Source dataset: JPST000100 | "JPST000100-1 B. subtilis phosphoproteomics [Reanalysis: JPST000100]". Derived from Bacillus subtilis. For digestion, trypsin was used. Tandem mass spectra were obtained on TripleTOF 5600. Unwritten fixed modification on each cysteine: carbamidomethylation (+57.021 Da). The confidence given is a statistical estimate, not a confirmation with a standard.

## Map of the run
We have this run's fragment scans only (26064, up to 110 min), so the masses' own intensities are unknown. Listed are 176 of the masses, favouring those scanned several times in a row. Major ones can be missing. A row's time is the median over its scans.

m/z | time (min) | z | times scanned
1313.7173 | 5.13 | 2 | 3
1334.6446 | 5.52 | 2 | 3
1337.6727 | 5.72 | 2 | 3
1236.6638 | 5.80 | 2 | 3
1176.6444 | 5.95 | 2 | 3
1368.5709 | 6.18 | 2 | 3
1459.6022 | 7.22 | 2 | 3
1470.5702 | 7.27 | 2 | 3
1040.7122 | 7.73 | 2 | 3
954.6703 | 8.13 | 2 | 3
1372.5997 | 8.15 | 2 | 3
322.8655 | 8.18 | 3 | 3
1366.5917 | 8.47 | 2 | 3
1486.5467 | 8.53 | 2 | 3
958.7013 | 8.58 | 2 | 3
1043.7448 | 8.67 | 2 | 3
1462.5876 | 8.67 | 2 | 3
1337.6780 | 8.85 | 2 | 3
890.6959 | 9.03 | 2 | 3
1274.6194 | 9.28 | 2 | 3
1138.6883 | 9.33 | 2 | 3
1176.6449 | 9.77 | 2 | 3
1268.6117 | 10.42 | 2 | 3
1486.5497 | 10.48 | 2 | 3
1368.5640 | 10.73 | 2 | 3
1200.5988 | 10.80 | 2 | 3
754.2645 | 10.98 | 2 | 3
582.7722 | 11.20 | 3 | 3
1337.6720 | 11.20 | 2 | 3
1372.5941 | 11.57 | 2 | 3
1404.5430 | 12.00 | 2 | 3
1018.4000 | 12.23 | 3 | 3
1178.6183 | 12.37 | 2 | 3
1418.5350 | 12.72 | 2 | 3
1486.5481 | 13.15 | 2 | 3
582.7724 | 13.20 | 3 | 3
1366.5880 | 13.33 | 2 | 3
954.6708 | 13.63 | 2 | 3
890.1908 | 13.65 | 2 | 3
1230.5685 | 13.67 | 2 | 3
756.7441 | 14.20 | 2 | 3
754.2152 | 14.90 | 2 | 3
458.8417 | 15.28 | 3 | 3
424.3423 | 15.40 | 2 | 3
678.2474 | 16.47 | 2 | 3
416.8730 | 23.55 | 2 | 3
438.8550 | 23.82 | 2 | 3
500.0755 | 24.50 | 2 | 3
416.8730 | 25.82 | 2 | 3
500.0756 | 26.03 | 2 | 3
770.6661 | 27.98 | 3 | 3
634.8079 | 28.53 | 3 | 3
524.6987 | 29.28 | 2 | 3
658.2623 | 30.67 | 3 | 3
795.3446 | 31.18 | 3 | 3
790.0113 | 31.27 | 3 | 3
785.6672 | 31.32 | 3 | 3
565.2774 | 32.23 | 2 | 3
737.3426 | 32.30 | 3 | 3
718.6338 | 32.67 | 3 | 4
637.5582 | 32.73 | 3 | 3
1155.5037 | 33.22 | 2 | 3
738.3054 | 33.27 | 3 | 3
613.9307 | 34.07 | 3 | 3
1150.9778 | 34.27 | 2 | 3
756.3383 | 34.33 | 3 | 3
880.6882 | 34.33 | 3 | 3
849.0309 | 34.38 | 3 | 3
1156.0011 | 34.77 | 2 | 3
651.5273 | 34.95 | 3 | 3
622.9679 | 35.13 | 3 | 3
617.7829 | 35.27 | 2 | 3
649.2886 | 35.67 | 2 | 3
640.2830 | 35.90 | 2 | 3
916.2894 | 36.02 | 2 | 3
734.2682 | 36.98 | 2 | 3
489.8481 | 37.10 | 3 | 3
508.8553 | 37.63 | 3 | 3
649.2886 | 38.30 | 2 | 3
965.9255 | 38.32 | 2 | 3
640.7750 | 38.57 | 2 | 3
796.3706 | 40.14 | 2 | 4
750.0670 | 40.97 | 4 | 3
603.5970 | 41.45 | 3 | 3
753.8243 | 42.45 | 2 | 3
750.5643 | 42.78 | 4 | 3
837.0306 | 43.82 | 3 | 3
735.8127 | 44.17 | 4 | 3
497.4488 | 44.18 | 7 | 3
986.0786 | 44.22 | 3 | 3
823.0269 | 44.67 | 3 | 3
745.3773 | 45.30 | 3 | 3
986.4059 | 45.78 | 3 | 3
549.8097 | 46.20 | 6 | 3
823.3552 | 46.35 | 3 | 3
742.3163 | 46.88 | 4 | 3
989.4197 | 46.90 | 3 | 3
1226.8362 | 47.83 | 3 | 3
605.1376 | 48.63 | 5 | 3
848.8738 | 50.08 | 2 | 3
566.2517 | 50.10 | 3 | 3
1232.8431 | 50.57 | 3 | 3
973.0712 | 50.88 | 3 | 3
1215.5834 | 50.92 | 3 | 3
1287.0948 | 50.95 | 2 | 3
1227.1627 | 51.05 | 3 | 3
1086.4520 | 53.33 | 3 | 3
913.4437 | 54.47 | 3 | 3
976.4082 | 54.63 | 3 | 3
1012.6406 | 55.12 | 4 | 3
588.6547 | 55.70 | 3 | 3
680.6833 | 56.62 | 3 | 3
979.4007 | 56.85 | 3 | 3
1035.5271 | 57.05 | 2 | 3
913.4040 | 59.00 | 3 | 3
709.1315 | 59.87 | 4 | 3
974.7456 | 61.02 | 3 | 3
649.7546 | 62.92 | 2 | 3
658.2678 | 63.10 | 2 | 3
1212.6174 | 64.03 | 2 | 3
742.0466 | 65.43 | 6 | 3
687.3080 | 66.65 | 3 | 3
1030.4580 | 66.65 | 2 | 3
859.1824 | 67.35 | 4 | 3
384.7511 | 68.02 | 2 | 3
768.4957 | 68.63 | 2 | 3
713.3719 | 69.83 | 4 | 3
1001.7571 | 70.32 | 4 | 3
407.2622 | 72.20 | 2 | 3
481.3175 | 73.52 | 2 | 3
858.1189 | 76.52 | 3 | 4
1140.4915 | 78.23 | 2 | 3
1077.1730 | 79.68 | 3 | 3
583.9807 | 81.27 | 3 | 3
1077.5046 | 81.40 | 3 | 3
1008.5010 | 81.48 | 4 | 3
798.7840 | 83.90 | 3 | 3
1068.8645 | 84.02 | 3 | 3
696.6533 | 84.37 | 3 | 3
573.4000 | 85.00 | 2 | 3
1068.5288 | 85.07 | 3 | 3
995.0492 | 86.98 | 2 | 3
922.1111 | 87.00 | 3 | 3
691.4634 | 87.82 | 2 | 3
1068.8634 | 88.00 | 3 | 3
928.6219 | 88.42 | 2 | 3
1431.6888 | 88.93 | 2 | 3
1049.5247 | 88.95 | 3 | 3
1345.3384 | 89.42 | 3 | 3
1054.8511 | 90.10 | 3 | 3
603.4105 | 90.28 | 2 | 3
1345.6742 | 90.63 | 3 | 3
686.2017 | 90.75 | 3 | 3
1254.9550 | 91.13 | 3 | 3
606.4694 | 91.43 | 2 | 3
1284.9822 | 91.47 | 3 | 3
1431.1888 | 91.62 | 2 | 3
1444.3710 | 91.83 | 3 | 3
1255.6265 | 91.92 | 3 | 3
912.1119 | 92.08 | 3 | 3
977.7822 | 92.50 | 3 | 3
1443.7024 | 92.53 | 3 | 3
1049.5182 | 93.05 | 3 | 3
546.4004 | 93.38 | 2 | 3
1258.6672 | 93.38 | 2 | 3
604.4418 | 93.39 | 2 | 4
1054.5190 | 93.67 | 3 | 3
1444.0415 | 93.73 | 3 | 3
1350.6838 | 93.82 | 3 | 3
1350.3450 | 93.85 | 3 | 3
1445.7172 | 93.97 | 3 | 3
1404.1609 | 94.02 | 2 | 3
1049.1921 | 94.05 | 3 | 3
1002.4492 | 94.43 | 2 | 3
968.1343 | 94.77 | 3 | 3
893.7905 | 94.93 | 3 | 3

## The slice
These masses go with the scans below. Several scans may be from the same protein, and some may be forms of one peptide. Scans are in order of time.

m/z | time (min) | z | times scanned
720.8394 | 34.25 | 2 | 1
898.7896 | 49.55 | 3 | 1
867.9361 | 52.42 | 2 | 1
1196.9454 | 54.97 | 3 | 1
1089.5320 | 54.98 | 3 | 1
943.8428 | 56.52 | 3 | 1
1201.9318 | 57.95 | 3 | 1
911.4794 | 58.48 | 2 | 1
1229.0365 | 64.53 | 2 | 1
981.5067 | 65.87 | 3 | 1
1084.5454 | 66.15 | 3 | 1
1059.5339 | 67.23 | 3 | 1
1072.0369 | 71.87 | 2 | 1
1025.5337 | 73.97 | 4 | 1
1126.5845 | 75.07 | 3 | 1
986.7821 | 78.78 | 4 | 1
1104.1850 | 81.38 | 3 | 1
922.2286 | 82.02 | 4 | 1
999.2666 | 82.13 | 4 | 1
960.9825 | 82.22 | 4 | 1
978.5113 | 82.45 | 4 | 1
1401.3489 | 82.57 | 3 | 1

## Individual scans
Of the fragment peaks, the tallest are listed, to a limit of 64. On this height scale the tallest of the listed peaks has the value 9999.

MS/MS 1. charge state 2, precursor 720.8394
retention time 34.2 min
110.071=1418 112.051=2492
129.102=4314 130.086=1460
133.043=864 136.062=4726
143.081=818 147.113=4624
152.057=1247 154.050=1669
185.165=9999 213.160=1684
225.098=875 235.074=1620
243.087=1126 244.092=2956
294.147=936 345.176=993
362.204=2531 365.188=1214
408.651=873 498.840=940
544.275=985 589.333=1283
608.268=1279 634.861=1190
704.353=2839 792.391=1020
Call: VISM(ox)SDAINEAM(ox)K
Match confidence: 99%
Other contenders: n/a
Source protein: Acetoin:2,6-dichlorophenolindophenol oxidoreductase subunit beta (acoB, O34591)
Explained peaks: {"y1+": 147.113, "y2+": 294.147, "y3+": 365.188, "y5+": 608.268, "y7+": 792.391, "b2+": 213.160, "y1-H2O+": 129.102, "y1-NH3+": 130.086, "y5-CH4SO+": 544.275, "a2+": 185.165}

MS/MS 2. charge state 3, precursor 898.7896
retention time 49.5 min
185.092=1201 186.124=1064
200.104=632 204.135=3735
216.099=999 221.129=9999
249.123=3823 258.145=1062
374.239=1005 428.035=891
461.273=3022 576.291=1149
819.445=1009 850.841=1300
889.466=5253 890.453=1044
Call: TFTTNGKTYHYYSLKALEDSGIGK
Match confidence: 90%
Other contenders: n/a
Source protein: Aconitate hydratase A (citB, P09339)
Explained peaks: {"y2+": 204.135, "y4+": 374.239, "y5+": 461.273, "y6+": 576.291, "y9+": 889.466, "b2+": 249.123, "y2-H2O+": 186.124, "a2+": 221.129, "int TN": 216.099, "int SGI": 258.145}

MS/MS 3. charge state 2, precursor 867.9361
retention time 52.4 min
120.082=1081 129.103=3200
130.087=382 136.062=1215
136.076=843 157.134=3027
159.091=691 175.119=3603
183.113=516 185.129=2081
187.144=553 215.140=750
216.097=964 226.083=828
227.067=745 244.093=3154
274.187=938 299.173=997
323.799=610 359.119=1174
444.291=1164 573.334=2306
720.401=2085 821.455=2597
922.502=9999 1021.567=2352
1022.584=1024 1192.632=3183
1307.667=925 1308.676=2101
Call: AINEDGNVTTFEAVVR
Match confidence: 99%
Other contenders: n/a
Source protein: Aconitate hydratase A (citB, P09339)
Explained peaks: {"y1+": 175.119, "y2+": 274.187, "y4+": 444.291, "y5+": 573.334, "y6+": 720.401, "y7+": 821.455, "y8+": 922.502, "y9+": 1021.567, "y11+": 1192.632, "y12+": 1307.667, "b2+": 185.129, "b3+": 299.173, "a2+": 157.134, "int NE-CO": 216.097, "int NE-H2O": 226.083, "int NE": 244.093, "int NED": 359.119, "imm(F)": 120.082}

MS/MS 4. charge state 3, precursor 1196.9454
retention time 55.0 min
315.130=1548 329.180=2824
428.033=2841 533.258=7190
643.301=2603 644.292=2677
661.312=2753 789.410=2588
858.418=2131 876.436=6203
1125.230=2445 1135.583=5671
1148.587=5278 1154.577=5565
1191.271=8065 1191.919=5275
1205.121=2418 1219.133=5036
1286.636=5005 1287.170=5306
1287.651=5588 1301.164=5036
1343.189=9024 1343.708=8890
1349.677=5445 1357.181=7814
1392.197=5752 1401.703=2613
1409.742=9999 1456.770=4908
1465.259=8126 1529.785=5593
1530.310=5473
Call: unidentified

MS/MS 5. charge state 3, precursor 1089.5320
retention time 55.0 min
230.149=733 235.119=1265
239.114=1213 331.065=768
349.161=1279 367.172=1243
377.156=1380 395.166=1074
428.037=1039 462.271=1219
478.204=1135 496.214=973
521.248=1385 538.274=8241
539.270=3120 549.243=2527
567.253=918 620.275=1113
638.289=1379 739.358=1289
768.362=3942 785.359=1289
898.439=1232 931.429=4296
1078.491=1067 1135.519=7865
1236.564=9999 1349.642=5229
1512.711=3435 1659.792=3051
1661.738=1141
Call: EAGHTAAFIHTKENVFYLTGFYTEPHER with an M+1 precursor
Match confidence: 98%
Other contenders: n/a
Source protein: Putative dipeptidase YkvY (ykvY, O31689)
Explained peaks: {"y4+": 538.274, "y6+": 768.362, "y7+": 931.429, "y8+": 1078.491, "y9+": 1135.519, "y10+": 1236.564, "y11+": 1349.642, "y12+": 1512.711, "y13+": 1659.792, "b4+": 395.166, "b5+": 496.214, "b6+": 567.253, "b7+": 638.289, "b8+": 785.359, "b9+": 898.439, "y4-NH3+": 521.248, "b4-H2O+": 377.156, "b5-H2O+": 478.204, "b6-H2O+": 549.243, "b7-H2O+": 620.275, "a4+": 367.172, "int TK": 230.149, "int PH": 235.119, "int HT": 239.114}

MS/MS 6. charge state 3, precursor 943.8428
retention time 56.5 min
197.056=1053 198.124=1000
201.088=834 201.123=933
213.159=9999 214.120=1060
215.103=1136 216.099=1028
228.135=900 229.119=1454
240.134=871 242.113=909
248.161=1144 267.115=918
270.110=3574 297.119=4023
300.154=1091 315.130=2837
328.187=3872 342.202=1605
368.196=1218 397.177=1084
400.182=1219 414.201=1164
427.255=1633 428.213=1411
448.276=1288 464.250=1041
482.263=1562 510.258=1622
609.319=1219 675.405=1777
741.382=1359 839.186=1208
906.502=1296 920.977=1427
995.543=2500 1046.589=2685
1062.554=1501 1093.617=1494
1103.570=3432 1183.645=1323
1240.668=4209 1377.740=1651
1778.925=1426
Call: LVEANVDVIVIDTAHGHSQGVLNTVTK
Match confidence: 90%
Other contenders: n/a
Source protein: Inosine-5'-monophosphate dehydrogenase (guaB, P21879)
Explained peaks: {"y2+": 248.161, "y4+": 448.276, "y6+": 675.405, "y10+": 1046.589, "y11+": 1183.645, "y12+": 1240.668, "y13+": 1377.740, "y19++": 995.543, "b2+": 213.159, "b3+": 342.202, "b7+": 741.382, "b5-NH3+": 510.258, "b6-NH3+": 609.319, "int EAN-H2O": 297.119, "int VEA": 300.154, "int EAN": 315.130, "int DVI": 328.187, "int ANVD": 400.182, "int VEAN": 414.201, "int VDVI": 427.255, "int NVDV": 428.213}

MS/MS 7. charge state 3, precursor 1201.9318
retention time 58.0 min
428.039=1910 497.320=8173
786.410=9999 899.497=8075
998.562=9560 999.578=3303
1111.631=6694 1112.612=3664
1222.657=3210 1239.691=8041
Call: EQTQEEFFHTFNTLHEESKQIVISSDRPPK with an M+2 precursor
Match confidence: 55%
Other contenders: n/a
Source protein: Chromosomal replication initiator protein DnaA (dnaA, P05648), if the peptide is right
Explained peaks: {"y4+": 497.320, "y7+": 786.410, "y8+": 899.497, "y9+": 998.562, "y10+": 1111.631, "y11+": 1239.691, "y11-NH3+": 1222.657}

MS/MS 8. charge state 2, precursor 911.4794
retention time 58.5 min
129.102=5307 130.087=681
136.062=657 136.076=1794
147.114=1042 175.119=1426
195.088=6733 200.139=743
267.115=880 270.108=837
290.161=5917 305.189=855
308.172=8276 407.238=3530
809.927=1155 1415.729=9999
Call: HGIVPIICVGETLEER
Match confidence: 90%
Other contenders: n/a
Source protein: Triosephosphate isomerase (tpiA, P27876)
Explained peaks: {"y1+": 175.119, "y12+": 1415.729, "b2+": 195.088, "b3+": 308.172, "b4+": 407.238, "b3-H2O+": 290.161}

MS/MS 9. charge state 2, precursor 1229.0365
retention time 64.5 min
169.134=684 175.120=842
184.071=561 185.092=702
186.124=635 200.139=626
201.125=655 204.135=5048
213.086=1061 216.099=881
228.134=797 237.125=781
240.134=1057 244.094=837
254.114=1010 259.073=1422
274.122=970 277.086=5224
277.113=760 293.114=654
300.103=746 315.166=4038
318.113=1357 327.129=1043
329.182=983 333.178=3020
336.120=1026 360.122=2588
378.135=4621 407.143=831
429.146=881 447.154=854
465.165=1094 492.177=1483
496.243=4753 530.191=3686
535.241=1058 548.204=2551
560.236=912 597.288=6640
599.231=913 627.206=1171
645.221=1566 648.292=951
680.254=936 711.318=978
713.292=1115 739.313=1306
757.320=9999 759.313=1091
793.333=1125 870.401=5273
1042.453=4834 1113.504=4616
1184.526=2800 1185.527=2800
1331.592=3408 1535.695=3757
Call: STM(ox)ETNIEGFFAAGDICTYEGK
Match confidence: 99%
Other contenders: n/a
Source protein: Ferredoxin--NADP reductase 2 (yumC, O05268)
Explained peaks: {"y2+": 204.135, "y3+": 333.178, "y4+": 496.243, "y5+": 597.288, "y6+": 757.320, "y7+": 870.401, "y9+": 1042.453, "y10+": 1113.504, "y11+": 1184.526, "y12+": 1331.592, "y14+": 1535.695, "y21++": 1185.527, "b3+": 336.120, "b4+": 465.165, "b6+": 680.254, "b7+": 793.333, "y2-H2O+": 186.124, "y3-H2O+": 315.166, "y6-H2O+": 739.313, "b3-H2O+": 318.113, "b4-H2O+": 447.154, "b5-H2O+": 548.204, "int NI-CO": 200.139, "int TN": 216.099, "int NI": 228.134, "int AGD": 244.094, "int M(ox)E-H2O": 259.073, "int IC": 274.122, "int M(ox)E": 277.086, "int YE": 293.114, "int TNI": 329.182, "int TM(ox)E-H2O": 360.122, "int TM(ox)E": 378.135, "int M(ox)ETN": 492.177}

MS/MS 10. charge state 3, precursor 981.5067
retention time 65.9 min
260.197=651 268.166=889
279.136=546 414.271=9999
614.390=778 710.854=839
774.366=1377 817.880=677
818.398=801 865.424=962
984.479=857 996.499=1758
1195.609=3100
Call: TTYGAGFRAAAQHSQSLYGLFTSIPGLK
Match confidence: 90%
Other contenders: n/a
Source protein: Acetoin:2,6-dichlorophenolindophenol oxidoreductase subunit beta (acoB, O34591)
Explained peaks: {"y2+": 260.197, "y4+": 414.271, "y6+": 614.390, "b10+": 996.499, "b12+": 1195.609, "b15++": 774.366, "b16++": 817.880, "b19++": 984.479, "b17-H2O++": 865.424, "int IPG": 268.166}

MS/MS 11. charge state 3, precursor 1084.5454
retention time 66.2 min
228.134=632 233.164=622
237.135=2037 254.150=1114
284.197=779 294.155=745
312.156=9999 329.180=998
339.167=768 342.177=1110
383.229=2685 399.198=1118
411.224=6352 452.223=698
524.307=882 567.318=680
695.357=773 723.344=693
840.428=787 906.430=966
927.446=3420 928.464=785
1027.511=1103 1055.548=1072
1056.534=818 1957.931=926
Call: GVPVDVINTVHYGTCNGAEVLKSAEQLGHVS with an M+1 precursor
Match confidence: 40%
Other contenders: GVPVDVINTVHYGTCN(deam)GAEVLKSAEQLGHVS - 15%
The extra dalton could be deamidation or an isotope peak.
Source protein: Lichenan-specific phosphotransferase enzyme IIB component (licB, P46318), if the peptide is right
Explained peaks for the first candidate: {"y3+": 342.177, "y4+": 399.198, "y8+": 840.428, "y9+": 927.446, "y10+": 1055.548, "b3+": 254.150, "b6+": 567.318, "y6-NH3++": 312.156, "int IN": 228.134, "int VH": 237.135, "int GHV": 294.155, "int INT": 329.180, "int VPVD": 411.224, "int NTVH": 452.223, "int PVDVI": 524.307}

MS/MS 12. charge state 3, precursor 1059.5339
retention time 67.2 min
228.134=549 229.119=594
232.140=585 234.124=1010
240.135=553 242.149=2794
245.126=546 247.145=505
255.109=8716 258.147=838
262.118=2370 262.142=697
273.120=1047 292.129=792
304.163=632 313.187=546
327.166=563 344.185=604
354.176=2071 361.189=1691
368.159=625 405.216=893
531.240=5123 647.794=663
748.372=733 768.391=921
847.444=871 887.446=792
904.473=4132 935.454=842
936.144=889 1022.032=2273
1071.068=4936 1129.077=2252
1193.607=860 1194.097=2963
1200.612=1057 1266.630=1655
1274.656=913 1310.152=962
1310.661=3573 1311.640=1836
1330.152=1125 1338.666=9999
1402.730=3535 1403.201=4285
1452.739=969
Call: NASVKGSFEDVSFYVRSGEIVGVSGLMGAGR with an M+1 precursor
Match confidence: 90%
Other contenders: n/a
Source protein: Ribose import ATP-binding protein RbsA (rbsA, P36947)
Explained peaks: {"y2+": 232.140, "y8+": 748.372, "y9+": 847.444, "y10+": 904.473, "y21++": 1071.068, "y24++": 1266.630, "y25++": 1310.152, "y26++": 1338.666, "y27++": 1402.730, "b3+": 273.120, "y10-NH3+": 887.446, "y26-NH3++": 1330.152, "b3-H2O+": 255.109, "b4-H2O+": 354.176, "a3+": 245.126, "int ASV-H2O": 240.135, "int ASV": 258.147, "int GSF": 292.129, "y25++ M+1": 1310.661}

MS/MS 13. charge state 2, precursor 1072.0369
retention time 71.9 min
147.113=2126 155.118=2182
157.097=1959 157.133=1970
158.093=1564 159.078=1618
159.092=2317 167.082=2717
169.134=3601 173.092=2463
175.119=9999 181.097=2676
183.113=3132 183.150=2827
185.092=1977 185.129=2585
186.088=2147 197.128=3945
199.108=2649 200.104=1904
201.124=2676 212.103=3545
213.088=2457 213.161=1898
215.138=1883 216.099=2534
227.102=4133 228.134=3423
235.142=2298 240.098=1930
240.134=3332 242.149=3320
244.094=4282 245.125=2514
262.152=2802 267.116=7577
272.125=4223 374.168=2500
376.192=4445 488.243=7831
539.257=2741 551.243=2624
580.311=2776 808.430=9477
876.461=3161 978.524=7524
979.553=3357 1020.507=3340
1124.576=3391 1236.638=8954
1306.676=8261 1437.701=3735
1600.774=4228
Call: AAELGTYMAEQGIGLVYGGSR
Match confidence: 90%
Other contenders: n/a
Source protein: Cytokinin riboside 5'-monophosphate phosphoribohydrolase (yvdD, A0A8I2B7M6)
Explained peaks: {"y1+": 175.119, "y2+": 262.152, "y4+": 376.192, "y5+": 539.257, "y8+": 808.430, "y10+": 978.524, "y13+": 1306.676, "y14+": 1437.701, "y15+": 1600.774, "b3+": 272.125, "y1-NH3+": 158.093, "y2-NH3+": 245.125, "int GIG": 228.134}

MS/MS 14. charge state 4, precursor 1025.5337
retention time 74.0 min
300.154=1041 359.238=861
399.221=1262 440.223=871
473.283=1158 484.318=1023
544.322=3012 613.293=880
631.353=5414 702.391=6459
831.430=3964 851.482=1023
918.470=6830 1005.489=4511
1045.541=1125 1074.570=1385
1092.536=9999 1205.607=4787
Call: VLEGLGATWEEVSLPHSKYALATYYLLSSSEASANLAR with an M+2 precursor
Match confidence: 90%
Other contenders: n/a
Source protein: Glutamyl-tRNA(Gln) amidotransferase subunit A (gatA, O06491)
Explained peaks: {"y3+": 359.238, "y4+": 473.283, "y5+": 544.322, "y6+": 631.353, "y7+": 702.391, "y8+": 831.430, "y9+": 918.470, "y10+": 1005.489, "y11+": 1092.536, "y12+": 1205.607, "b4+": 399.221, "int LEG": 300.154}

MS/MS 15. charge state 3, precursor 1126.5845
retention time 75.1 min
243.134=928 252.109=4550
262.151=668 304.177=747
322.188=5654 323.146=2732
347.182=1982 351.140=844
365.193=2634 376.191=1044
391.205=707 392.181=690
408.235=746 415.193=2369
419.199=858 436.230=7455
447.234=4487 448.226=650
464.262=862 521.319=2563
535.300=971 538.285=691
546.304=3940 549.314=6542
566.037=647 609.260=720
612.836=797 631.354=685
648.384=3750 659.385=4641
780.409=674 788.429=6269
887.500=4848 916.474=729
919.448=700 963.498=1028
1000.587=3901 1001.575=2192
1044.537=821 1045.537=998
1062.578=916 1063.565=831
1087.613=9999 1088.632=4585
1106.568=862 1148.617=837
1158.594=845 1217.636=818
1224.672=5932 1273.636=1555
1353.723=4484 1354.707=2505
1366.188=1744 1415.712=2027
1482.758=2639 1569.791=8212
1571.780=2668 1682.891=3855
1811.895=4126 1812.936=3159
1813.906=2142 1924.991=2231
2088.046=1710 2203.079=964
Call: IAHNIVSNNVLDYLELSEEHSLVEIVANSR
Match confidence: 99%
Other contenders: n/a
Source protein: Ktr system potassium uptake protein C (ktrC, P39760)
Explained peaks: {"y2+": 262.151, "y3+": 376.191, "y4+": 447.234, "y5+": 546.304, "y6+": 659.385, "y7+": 788.429, "y8+": 887.500, "y9+": 1000.587, "y10+": 1087.613, "y11+": 1224.672, "y11++": 612.836, "y12+": 1353.723, "y13+": 1482.758, "y14+": 1569.791, "y15+": 1682.891, "y16+": 1811.895, "y17+": 1924.991, "y18+": 2088.046, "y18++": 1044.537, "y19+": 2203.079, "y20++": 1158.594, "b3+": 322.188, "b4+": 436.230, "b5+": 549.314, "b6+": 648.384, "b9+": 963.498, "b10+": 1062.578, "y10-H2O++": 535.300, "b3-H2O+": 304.177, "b4-NH3+": 419.199, "b6-NH3+": 631.354, "b10-NH3+": 1045.537, "b12-NH3+": 1273.636, "a4+": 408.235, "a5+": 521.319, "int LE": 243.134, "int HN": 252.109, "int AHN": 323.146, "int HNI": 365.193, "int LDY": 392.181, "int VSNN": 415.193, "int HNIV": 464.262}

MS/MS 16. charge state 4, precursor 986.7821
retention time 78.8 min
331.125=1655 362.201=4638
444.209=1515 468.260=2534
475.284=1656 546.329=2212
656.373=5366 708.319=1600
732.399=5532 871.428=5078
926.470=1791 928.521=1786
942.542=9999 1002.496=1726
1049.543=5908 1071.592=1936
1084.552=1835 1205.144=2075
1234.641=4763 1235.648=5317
Call: TNDLVADQVKKGLAGLSEEQVAASVIAYEPIWAIGTGK with an M+2 precursor
Match confidence: 85%
Other contenders: n/a
Source protein: Triosephosphate isomerase (tpiA, P27876)
Explained peaks: {"y4+": 362.201, "y5+": 475.284, "y6+": 546.329, "y7+": 732.399, "y9+": 942.542, "y10+": 1071.592, "y11+": 1234.641, "b3+": 331.125, "b4+": 444.209, "b10+": 1084.552, "int PIWA": 468.260, "y11+ M+1": 1235.648}

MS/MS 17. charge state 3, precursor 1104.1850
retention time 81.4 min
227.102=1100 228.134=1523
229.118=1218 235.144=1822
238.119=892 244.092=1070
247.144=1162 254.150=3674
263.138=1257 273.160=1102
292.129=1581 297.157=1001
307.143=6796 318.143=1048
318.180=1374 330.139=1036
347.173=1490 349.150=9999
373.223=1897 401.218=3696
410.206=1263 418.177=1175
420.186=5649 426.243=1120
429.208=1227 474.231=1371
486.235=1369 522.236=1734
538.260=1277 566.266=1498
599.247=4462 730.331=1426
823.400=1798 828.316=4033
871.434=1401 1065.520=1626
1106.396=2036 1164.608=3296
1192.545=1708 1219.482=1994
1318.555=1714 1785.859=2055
Call: GYQAFVYVPVGFVADHLEVLYDNDYECK
Match confidence: 90%
Other contenders: n/a
Source protein: Coproporphyrin III ferrochelatase (cpfC, P32396)
Explained peaks: {"y2+": 307.143, "y4+": 599.247, "y6+": 828.316, "y8+": 1106.396, "y9+": 1219.482, "y10+": 1318.555, "b3+": 349.150, "b4+": 420.186, "y3-H2O+": 418.177, "int EV": 229.118, "int VY-CO": 235.144, "int FV": 247.144, "int PVG": 254.150, "int VY": 263.138, "int YQ": 292.129, "int AFV": 318.180, "int PVGF": 401.218, "int FVY": 410.206}

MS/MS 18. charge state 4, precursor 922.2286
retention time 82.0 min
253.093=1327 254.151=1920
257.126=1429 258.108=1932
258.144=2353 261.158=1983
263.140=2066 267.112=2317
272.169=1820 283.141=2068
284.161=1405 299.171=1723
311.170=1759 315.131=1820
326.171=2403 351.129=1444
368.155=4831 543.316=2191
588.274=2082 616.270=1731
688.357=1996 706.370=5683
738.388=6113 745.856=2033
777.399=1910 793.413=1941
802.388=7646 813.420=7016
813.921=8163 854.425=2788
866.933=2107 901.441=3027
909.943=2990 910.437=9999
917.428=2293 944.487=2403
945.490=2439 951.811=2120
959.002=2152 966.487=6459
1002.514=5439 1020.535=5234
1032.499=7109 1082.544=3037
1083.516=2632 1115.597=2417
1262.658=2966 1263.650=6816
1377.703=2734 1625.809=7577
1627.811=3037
Call: VTDHYEGLRFNTGISQLMVFINEAYKATELPK with an M+1 precursor
Match confidence: 60%
Other contenders: n/a
Source protein: Leucine--tRNA ligase (leuS, P36430), if the peptide is right
Explained peaks: {"y11+": 1263.650, "b5+": 616.270, "b13++": 745.856, "b14++": 802.388, "b16++": 909.943, "b17++": 966.487, "b16-NH3++": 901.441, "a5+": 588.274}

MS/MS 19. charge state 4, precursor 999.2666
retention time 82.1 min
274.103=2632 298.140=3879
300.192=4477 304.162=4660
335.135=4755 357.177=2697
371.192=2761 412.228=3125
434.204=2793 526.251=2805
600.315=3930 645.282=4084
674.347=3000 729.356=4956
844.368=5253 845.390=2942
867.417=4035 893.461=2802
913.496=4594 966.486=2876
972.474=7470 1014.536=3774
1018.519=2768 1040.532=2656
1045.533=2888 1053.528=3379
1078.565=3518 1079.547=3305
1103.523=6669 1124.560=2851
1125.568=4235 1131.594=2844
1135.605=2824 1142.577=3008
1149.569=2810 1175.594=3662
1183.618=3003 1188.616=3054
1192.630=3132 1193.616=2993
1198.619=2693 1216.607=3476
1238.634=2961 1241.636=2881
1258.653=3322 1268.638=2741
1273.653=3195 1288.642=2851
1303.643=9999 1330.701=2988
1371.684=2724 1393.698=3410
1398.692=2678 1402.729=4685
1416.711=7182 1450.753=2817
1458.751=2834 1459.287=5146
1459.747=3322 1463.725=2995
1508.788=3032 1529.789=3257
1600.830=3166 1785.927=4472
Call: SLVTDGANGYVIEQYNIEKLGQAIISLMKDESTHQK with an M+1 precursor
Match confidence: 60%
Other contenders: SLVTDGAN(deam)GYVIEQYNIEKLGQAIISLMKDESTHQK - 15%; SLVTDGANGYVIEQYN(deam)IEKLGQAIISLMKDESTHQK - 15%
The extra dalton could be deamidation or an isotope peak.
Source protein: Poly(glycerol-phosphate) alpha-glucosyltransferase (tagE, P13484)
Explained peaks for the first candidate: {"y3+": 412.228, "y5+": 600.315, "y6+": 729.356, "y7+": 844.368, "y8+": 972.474, "y9+": 1103.523, "y10+": 1216.607, "y11+": 1303.643, "y12+": 1416.711, "y13+": 1529.789, "y14+": 1600.830, "y16+": 1785.927, "y16++": 893.461, "y19++": 1078.565, "y22++": 1273.653, "y25++": 1458.751, "b3+": 300.192, "y12-H2O+": 1398.692, "y21-NH3++": 1183.618, "y24-NH3++": 1393.698, "b21-NH3++": 1124.560, "int TDG": 274.103, "int NGY": 335.135, "int NIE": 357.177, "int IEQ": 371.192, "int NGYV": 434.204}

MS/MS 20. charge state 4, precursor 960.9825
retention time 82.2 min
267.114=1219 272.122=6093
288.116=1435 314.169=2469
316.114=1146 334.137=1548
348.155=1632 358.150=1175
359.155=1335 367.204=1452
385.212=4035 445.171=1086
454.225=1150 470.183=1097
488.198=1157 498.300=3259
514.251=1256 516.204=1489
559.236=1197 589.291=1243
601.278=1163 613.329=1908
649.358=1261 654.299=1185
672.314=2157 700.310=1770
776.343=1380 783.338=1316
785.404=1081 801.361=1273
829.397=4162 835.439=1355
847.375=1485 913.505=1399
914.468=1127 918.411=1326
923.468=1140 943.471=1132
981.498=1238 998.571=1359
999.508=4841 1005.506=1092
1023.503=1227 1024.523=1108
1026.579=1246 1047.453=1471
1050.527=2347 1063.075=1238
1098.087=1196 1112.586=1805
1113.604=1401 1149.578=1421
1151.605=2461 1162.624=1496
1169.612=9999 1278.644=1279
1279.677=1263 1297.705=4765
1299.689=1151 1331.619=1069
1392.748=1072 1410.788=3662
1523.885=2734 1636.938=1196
Call: AAELEGEFAELNGWEAESEAAILLKGLGISEDLHTK
Match confidence: 99%
Other contenders: n/a
Source protein: Uncharacterized ABC transporter ATP-binding protein YkpA (ykpA, O31716)
Explained peaks: {"y4+": 498.300, "y5+": 613.329, "y7+": 829.397, "y9+": 999.508, "y10+": 1112.586, "y11+": 1169.612, "y12+": 1297.705, "y12++": 649.358, "y13+": 1410.788, "y14+": 1523.885, "y15+": 1636.938, "y21++": 1098.087, "y22++": 1162.624, "b3+": 272.122, "b4+": 385.212, "b5+": 514.251, "b7+": 700.310, "b8+": 847.375, "b9+": 918.411, "b10+": 1047.453, "b13+": 1331.619, "y9-H2O+": 981.498, "y11-H2O+": 1151.605, "y12-H2O+": 1279.677, "b4-H2O+": 367.204, "a7+": 672.314, "int AES": 288.116, "int AEL": 314.169, "int EGE": 316.114, "int GEF": 334.137, "int EFA": 348.155, "int NGW": 358.150, "int SEAA": 359.155, "int WEAE": 516.204}

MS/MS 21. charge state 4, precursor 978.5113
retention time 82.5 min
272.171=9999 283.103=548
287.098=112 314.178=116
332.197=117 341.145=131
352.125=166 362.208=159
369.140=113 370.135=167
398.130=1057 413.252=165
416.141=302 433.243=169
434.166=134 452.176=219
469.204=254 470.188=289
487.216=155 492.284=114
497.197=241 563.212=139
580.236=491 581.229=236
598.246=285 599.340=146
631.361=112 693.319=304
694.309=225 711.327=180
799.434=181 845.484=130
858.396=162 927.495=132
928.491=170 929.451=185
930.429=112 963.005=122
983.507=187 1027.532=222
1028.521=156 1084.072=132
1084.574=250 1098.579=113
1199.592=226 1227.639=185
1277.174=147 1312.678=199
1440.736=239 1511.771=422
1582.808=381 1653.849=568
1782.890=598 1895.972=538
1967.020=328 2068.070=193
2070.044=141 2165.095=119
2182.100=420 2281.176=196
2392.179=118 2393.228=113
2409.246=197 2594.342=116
Call: EGNDVTLFAVGKQVNTALEAAAQLSERGIEAEVLDPR
Match confidence: 90%
Other contenders: n/a
Source protein: Acetoin:2,6-dichlorophenolindophenol oxidoreductase subunit beta (acoB, O34591)
Explained peaks: {"y2+": 272.171, "y7+": 799.434, "y10+": 1098.579, "y17++": 927.495, "y18++": 963.005, "y19++": 1027.532, "y20++": 1084.072, "b4+": 416.141, "b3-H2O+": 283.103, "b4-H2O+": 398.130, "b5-H2O+": 497.197, "b6-H2O+": 598.246, "b7-H2O+": 711.327, "b8-H2O+": 858.396, "b9-H2O+": 929.451, "b9-NH3+": 930.429, "b10-H2O+": 1028.521, "b14-H2O+": 1440.736, "b22-H2O+": 2182.100, "int GND": 287.098, "int LFA": 332.197, "int TLF": 362.208, "int VGKQ": 413.252, "int TLFA": 433.243, "y20++ M+1": 1084.574}

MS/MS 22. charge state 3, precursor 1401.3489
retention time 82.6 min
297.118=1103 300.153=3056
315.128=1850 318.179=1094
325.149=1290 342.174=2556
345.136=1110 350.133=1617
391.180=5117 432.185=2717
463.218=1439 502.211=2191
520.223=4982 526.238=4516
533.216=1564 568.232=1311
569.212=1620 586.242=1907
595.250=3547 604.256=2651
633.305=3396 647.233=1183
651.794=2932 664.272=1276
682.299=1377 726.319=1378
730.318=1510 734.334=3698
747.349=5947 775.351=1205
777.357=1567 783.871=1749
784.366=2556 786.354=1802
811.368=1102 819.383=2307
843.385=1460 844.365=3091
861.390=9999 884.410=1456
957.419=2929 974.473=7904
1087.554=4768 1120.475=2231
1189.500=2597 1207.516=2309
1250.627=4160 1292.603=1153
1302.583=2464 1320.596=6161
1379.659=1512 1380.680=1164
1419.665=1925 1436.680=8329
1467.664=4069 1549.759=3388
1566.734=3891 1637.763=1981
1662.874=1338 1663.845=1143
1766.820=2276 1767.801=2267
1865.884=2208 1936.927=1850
Call: HQPYPYGNYSIFVAEVASTTNEALLGEYLLNNLEDEK
Match confidence: 99%
Other contenders: n/a
Source protein: Oligopeptidase PepF (pepF, O31605)
Explained peaks: {"y3+": 391.180, "y4+": 520.223, "y5+": 633.305, "y6+": 747.349, "y7+": 861.390, "y8+": 974.473, "y9+": 1087.554, "y10+": 1250.627, "y11+": 1379.659, "y12+": 1436.680, "y13+": 1549.759, "y14+": 1662.874, "b4+": 526.238, "b6+": 786.354, "b7+": 843.385, "b8+": 957.419, "b9+": 1120.475, "b10+": 1207.516, "b10++": 604.256, "b11+": 1320.596, "b12+": 1467.664, "b12++": 734.334, "b13+": 1566.734, "b13++": 783.871, "b14+": 1637.763, "b14++": 819.383, "b15+": 1766.820, "b16+": 1865.884, "b17+": 1936.927, "y4-H2O+": 502.211, "y6-NH3+": 730.318, "y7-NH3+": 844.365, "y12-NH3+": 1419.665, "b10-H2O+": 1189.500, "b10-H2O++": 595.250, "b11-H2O+": 1302.583, "b11-H2O++": 651.794, "b13-NH3++": 775.351, "a11+": 1292.603, "int NEA-H2O": 297.118, "int VAE": 300.153, "int NEA": 315.128, "int FVA": 318.179, "int LNN": 342.174, "int TNE": 345.136, "int GEY": 350.133, "int PYGN": 432.185, "int LGEY": 463.218}

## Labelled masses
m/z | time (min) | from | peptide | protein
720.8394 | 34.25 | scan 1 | VISM(ox)SDAINEAM(ox)K | acoB
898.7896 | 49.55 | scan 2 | TFTTNGKTYHYYSLKALEDSGIGK | citB
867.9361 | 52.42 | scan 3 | AINEDGNVTTFEAVVR | citB
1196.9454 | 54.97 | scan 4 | no label | -
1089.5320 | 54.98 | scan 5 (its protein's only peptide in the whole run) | EAGHTAAFIHTKENVFYLTGFYTEPHER with an M+1 precursor | ykvY (rests on one peptide)
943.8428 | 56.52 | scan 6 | LVEANVDVIVIDTAHGHSQGVLNTVTK | guaB
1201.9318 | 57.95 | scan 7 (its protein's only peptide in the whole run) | EQTQEEFFHTFNTLHEESKQIVISSDRPPK with an M+2 precursor (uncertain) | dnaA, if the peptide is right (rests on one peptide)
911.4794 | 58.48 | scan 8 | HGIVPIICVGETLEER | tpiA
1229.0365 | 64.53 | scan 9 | STM(ox)ETNIEGFFAAGDICTYEGK | yumC
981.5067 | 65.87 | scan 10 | TTYGAGFRAAAQHSQSLYGLFTSIPGLK | acoB
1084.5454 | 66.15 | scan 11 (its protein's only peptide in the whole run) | GVPVDVINTVHYGTCNGAEVLKSAEQLGHVS with an M+1 precursor (only a guess) | licB, if the peptide is right (rests on one peptide)
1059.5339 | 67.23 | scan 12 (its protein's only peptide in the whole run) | NASVKGSFEDVSFYVRSGEIVGVSGLMGAGR with an M+1 precursor | rbsA (rests on one peptide)
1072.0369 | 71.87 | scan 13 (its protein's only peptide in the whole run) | AAELGTYMAEQGIGLVYGGSR | yvdD (rests on one peptide)
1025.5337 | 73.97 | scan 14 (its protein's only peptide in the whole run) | VLEGLGATWEEVSLPHSKYALATYYLLSSSEASANLAR with an M+2 precursor | gatA (rests on one peptide)
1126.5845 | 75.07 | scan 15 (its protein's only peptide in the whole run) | IAHNIVSNNVLDYLELSEEHSLVEIVANSR | ktrC (rests on one peptide)
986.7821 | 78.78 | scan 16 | TNDLVADQVKKGLAGLSEEQVAASVIAYEPIWAIGTGK with an M+2 precursor | tpiA
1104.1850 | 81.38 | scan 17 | GYQAFVYVPVGFVADHLEVLYDNDYECK | cpfC
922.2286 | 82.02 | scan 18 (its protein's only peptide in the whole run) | VTDHYEGLRFNTGISQLMVFINEAYKATELPK with an M+1 precursor (uncertain) | leuS, if the peptide is right (rests on one peptide)
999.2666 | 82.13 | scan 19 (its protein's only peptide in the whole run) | SLVTDGANGYVIEQYNIEKLGQAIISLMKDESTHQK with an M+1 precursor (uncertain) | tagE (rests on one peptide)
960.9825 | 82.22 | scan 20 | AAELEGEFAELNGWEAESEAAILLKGLGISEDLHTK | ykpA
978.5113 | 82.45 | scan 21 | EGNDVTLFAVGKQVNTALEAAAQLSERGIEAEVLDPR | acoB
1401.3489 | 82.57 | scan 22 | HQPYPYGNYSIFVAEVASTTNEALLGEYLLNNLEDEK | pepF

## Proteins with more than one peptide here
- Scans 1, 10 and 21: 3 peptides of Acetoin:2,6-dichlorophenolindophenol oxidoreductase subunit beta (acoB, O34591). These scans cover residues 4-16, 130-157 and 213-249 of its 342 residues.
- Scans 2 and 3: 2 peptides of Aconitate hydratase A (citB, P09339). These scans cover residues 18-41 and 867-882 of its 909 residues.
- Scans 8 and 16: 2 peptides of Triosephosphate isomerase (tpiA, P27876). These scans cover residues 119-134 and 139-176 of its 253 residues.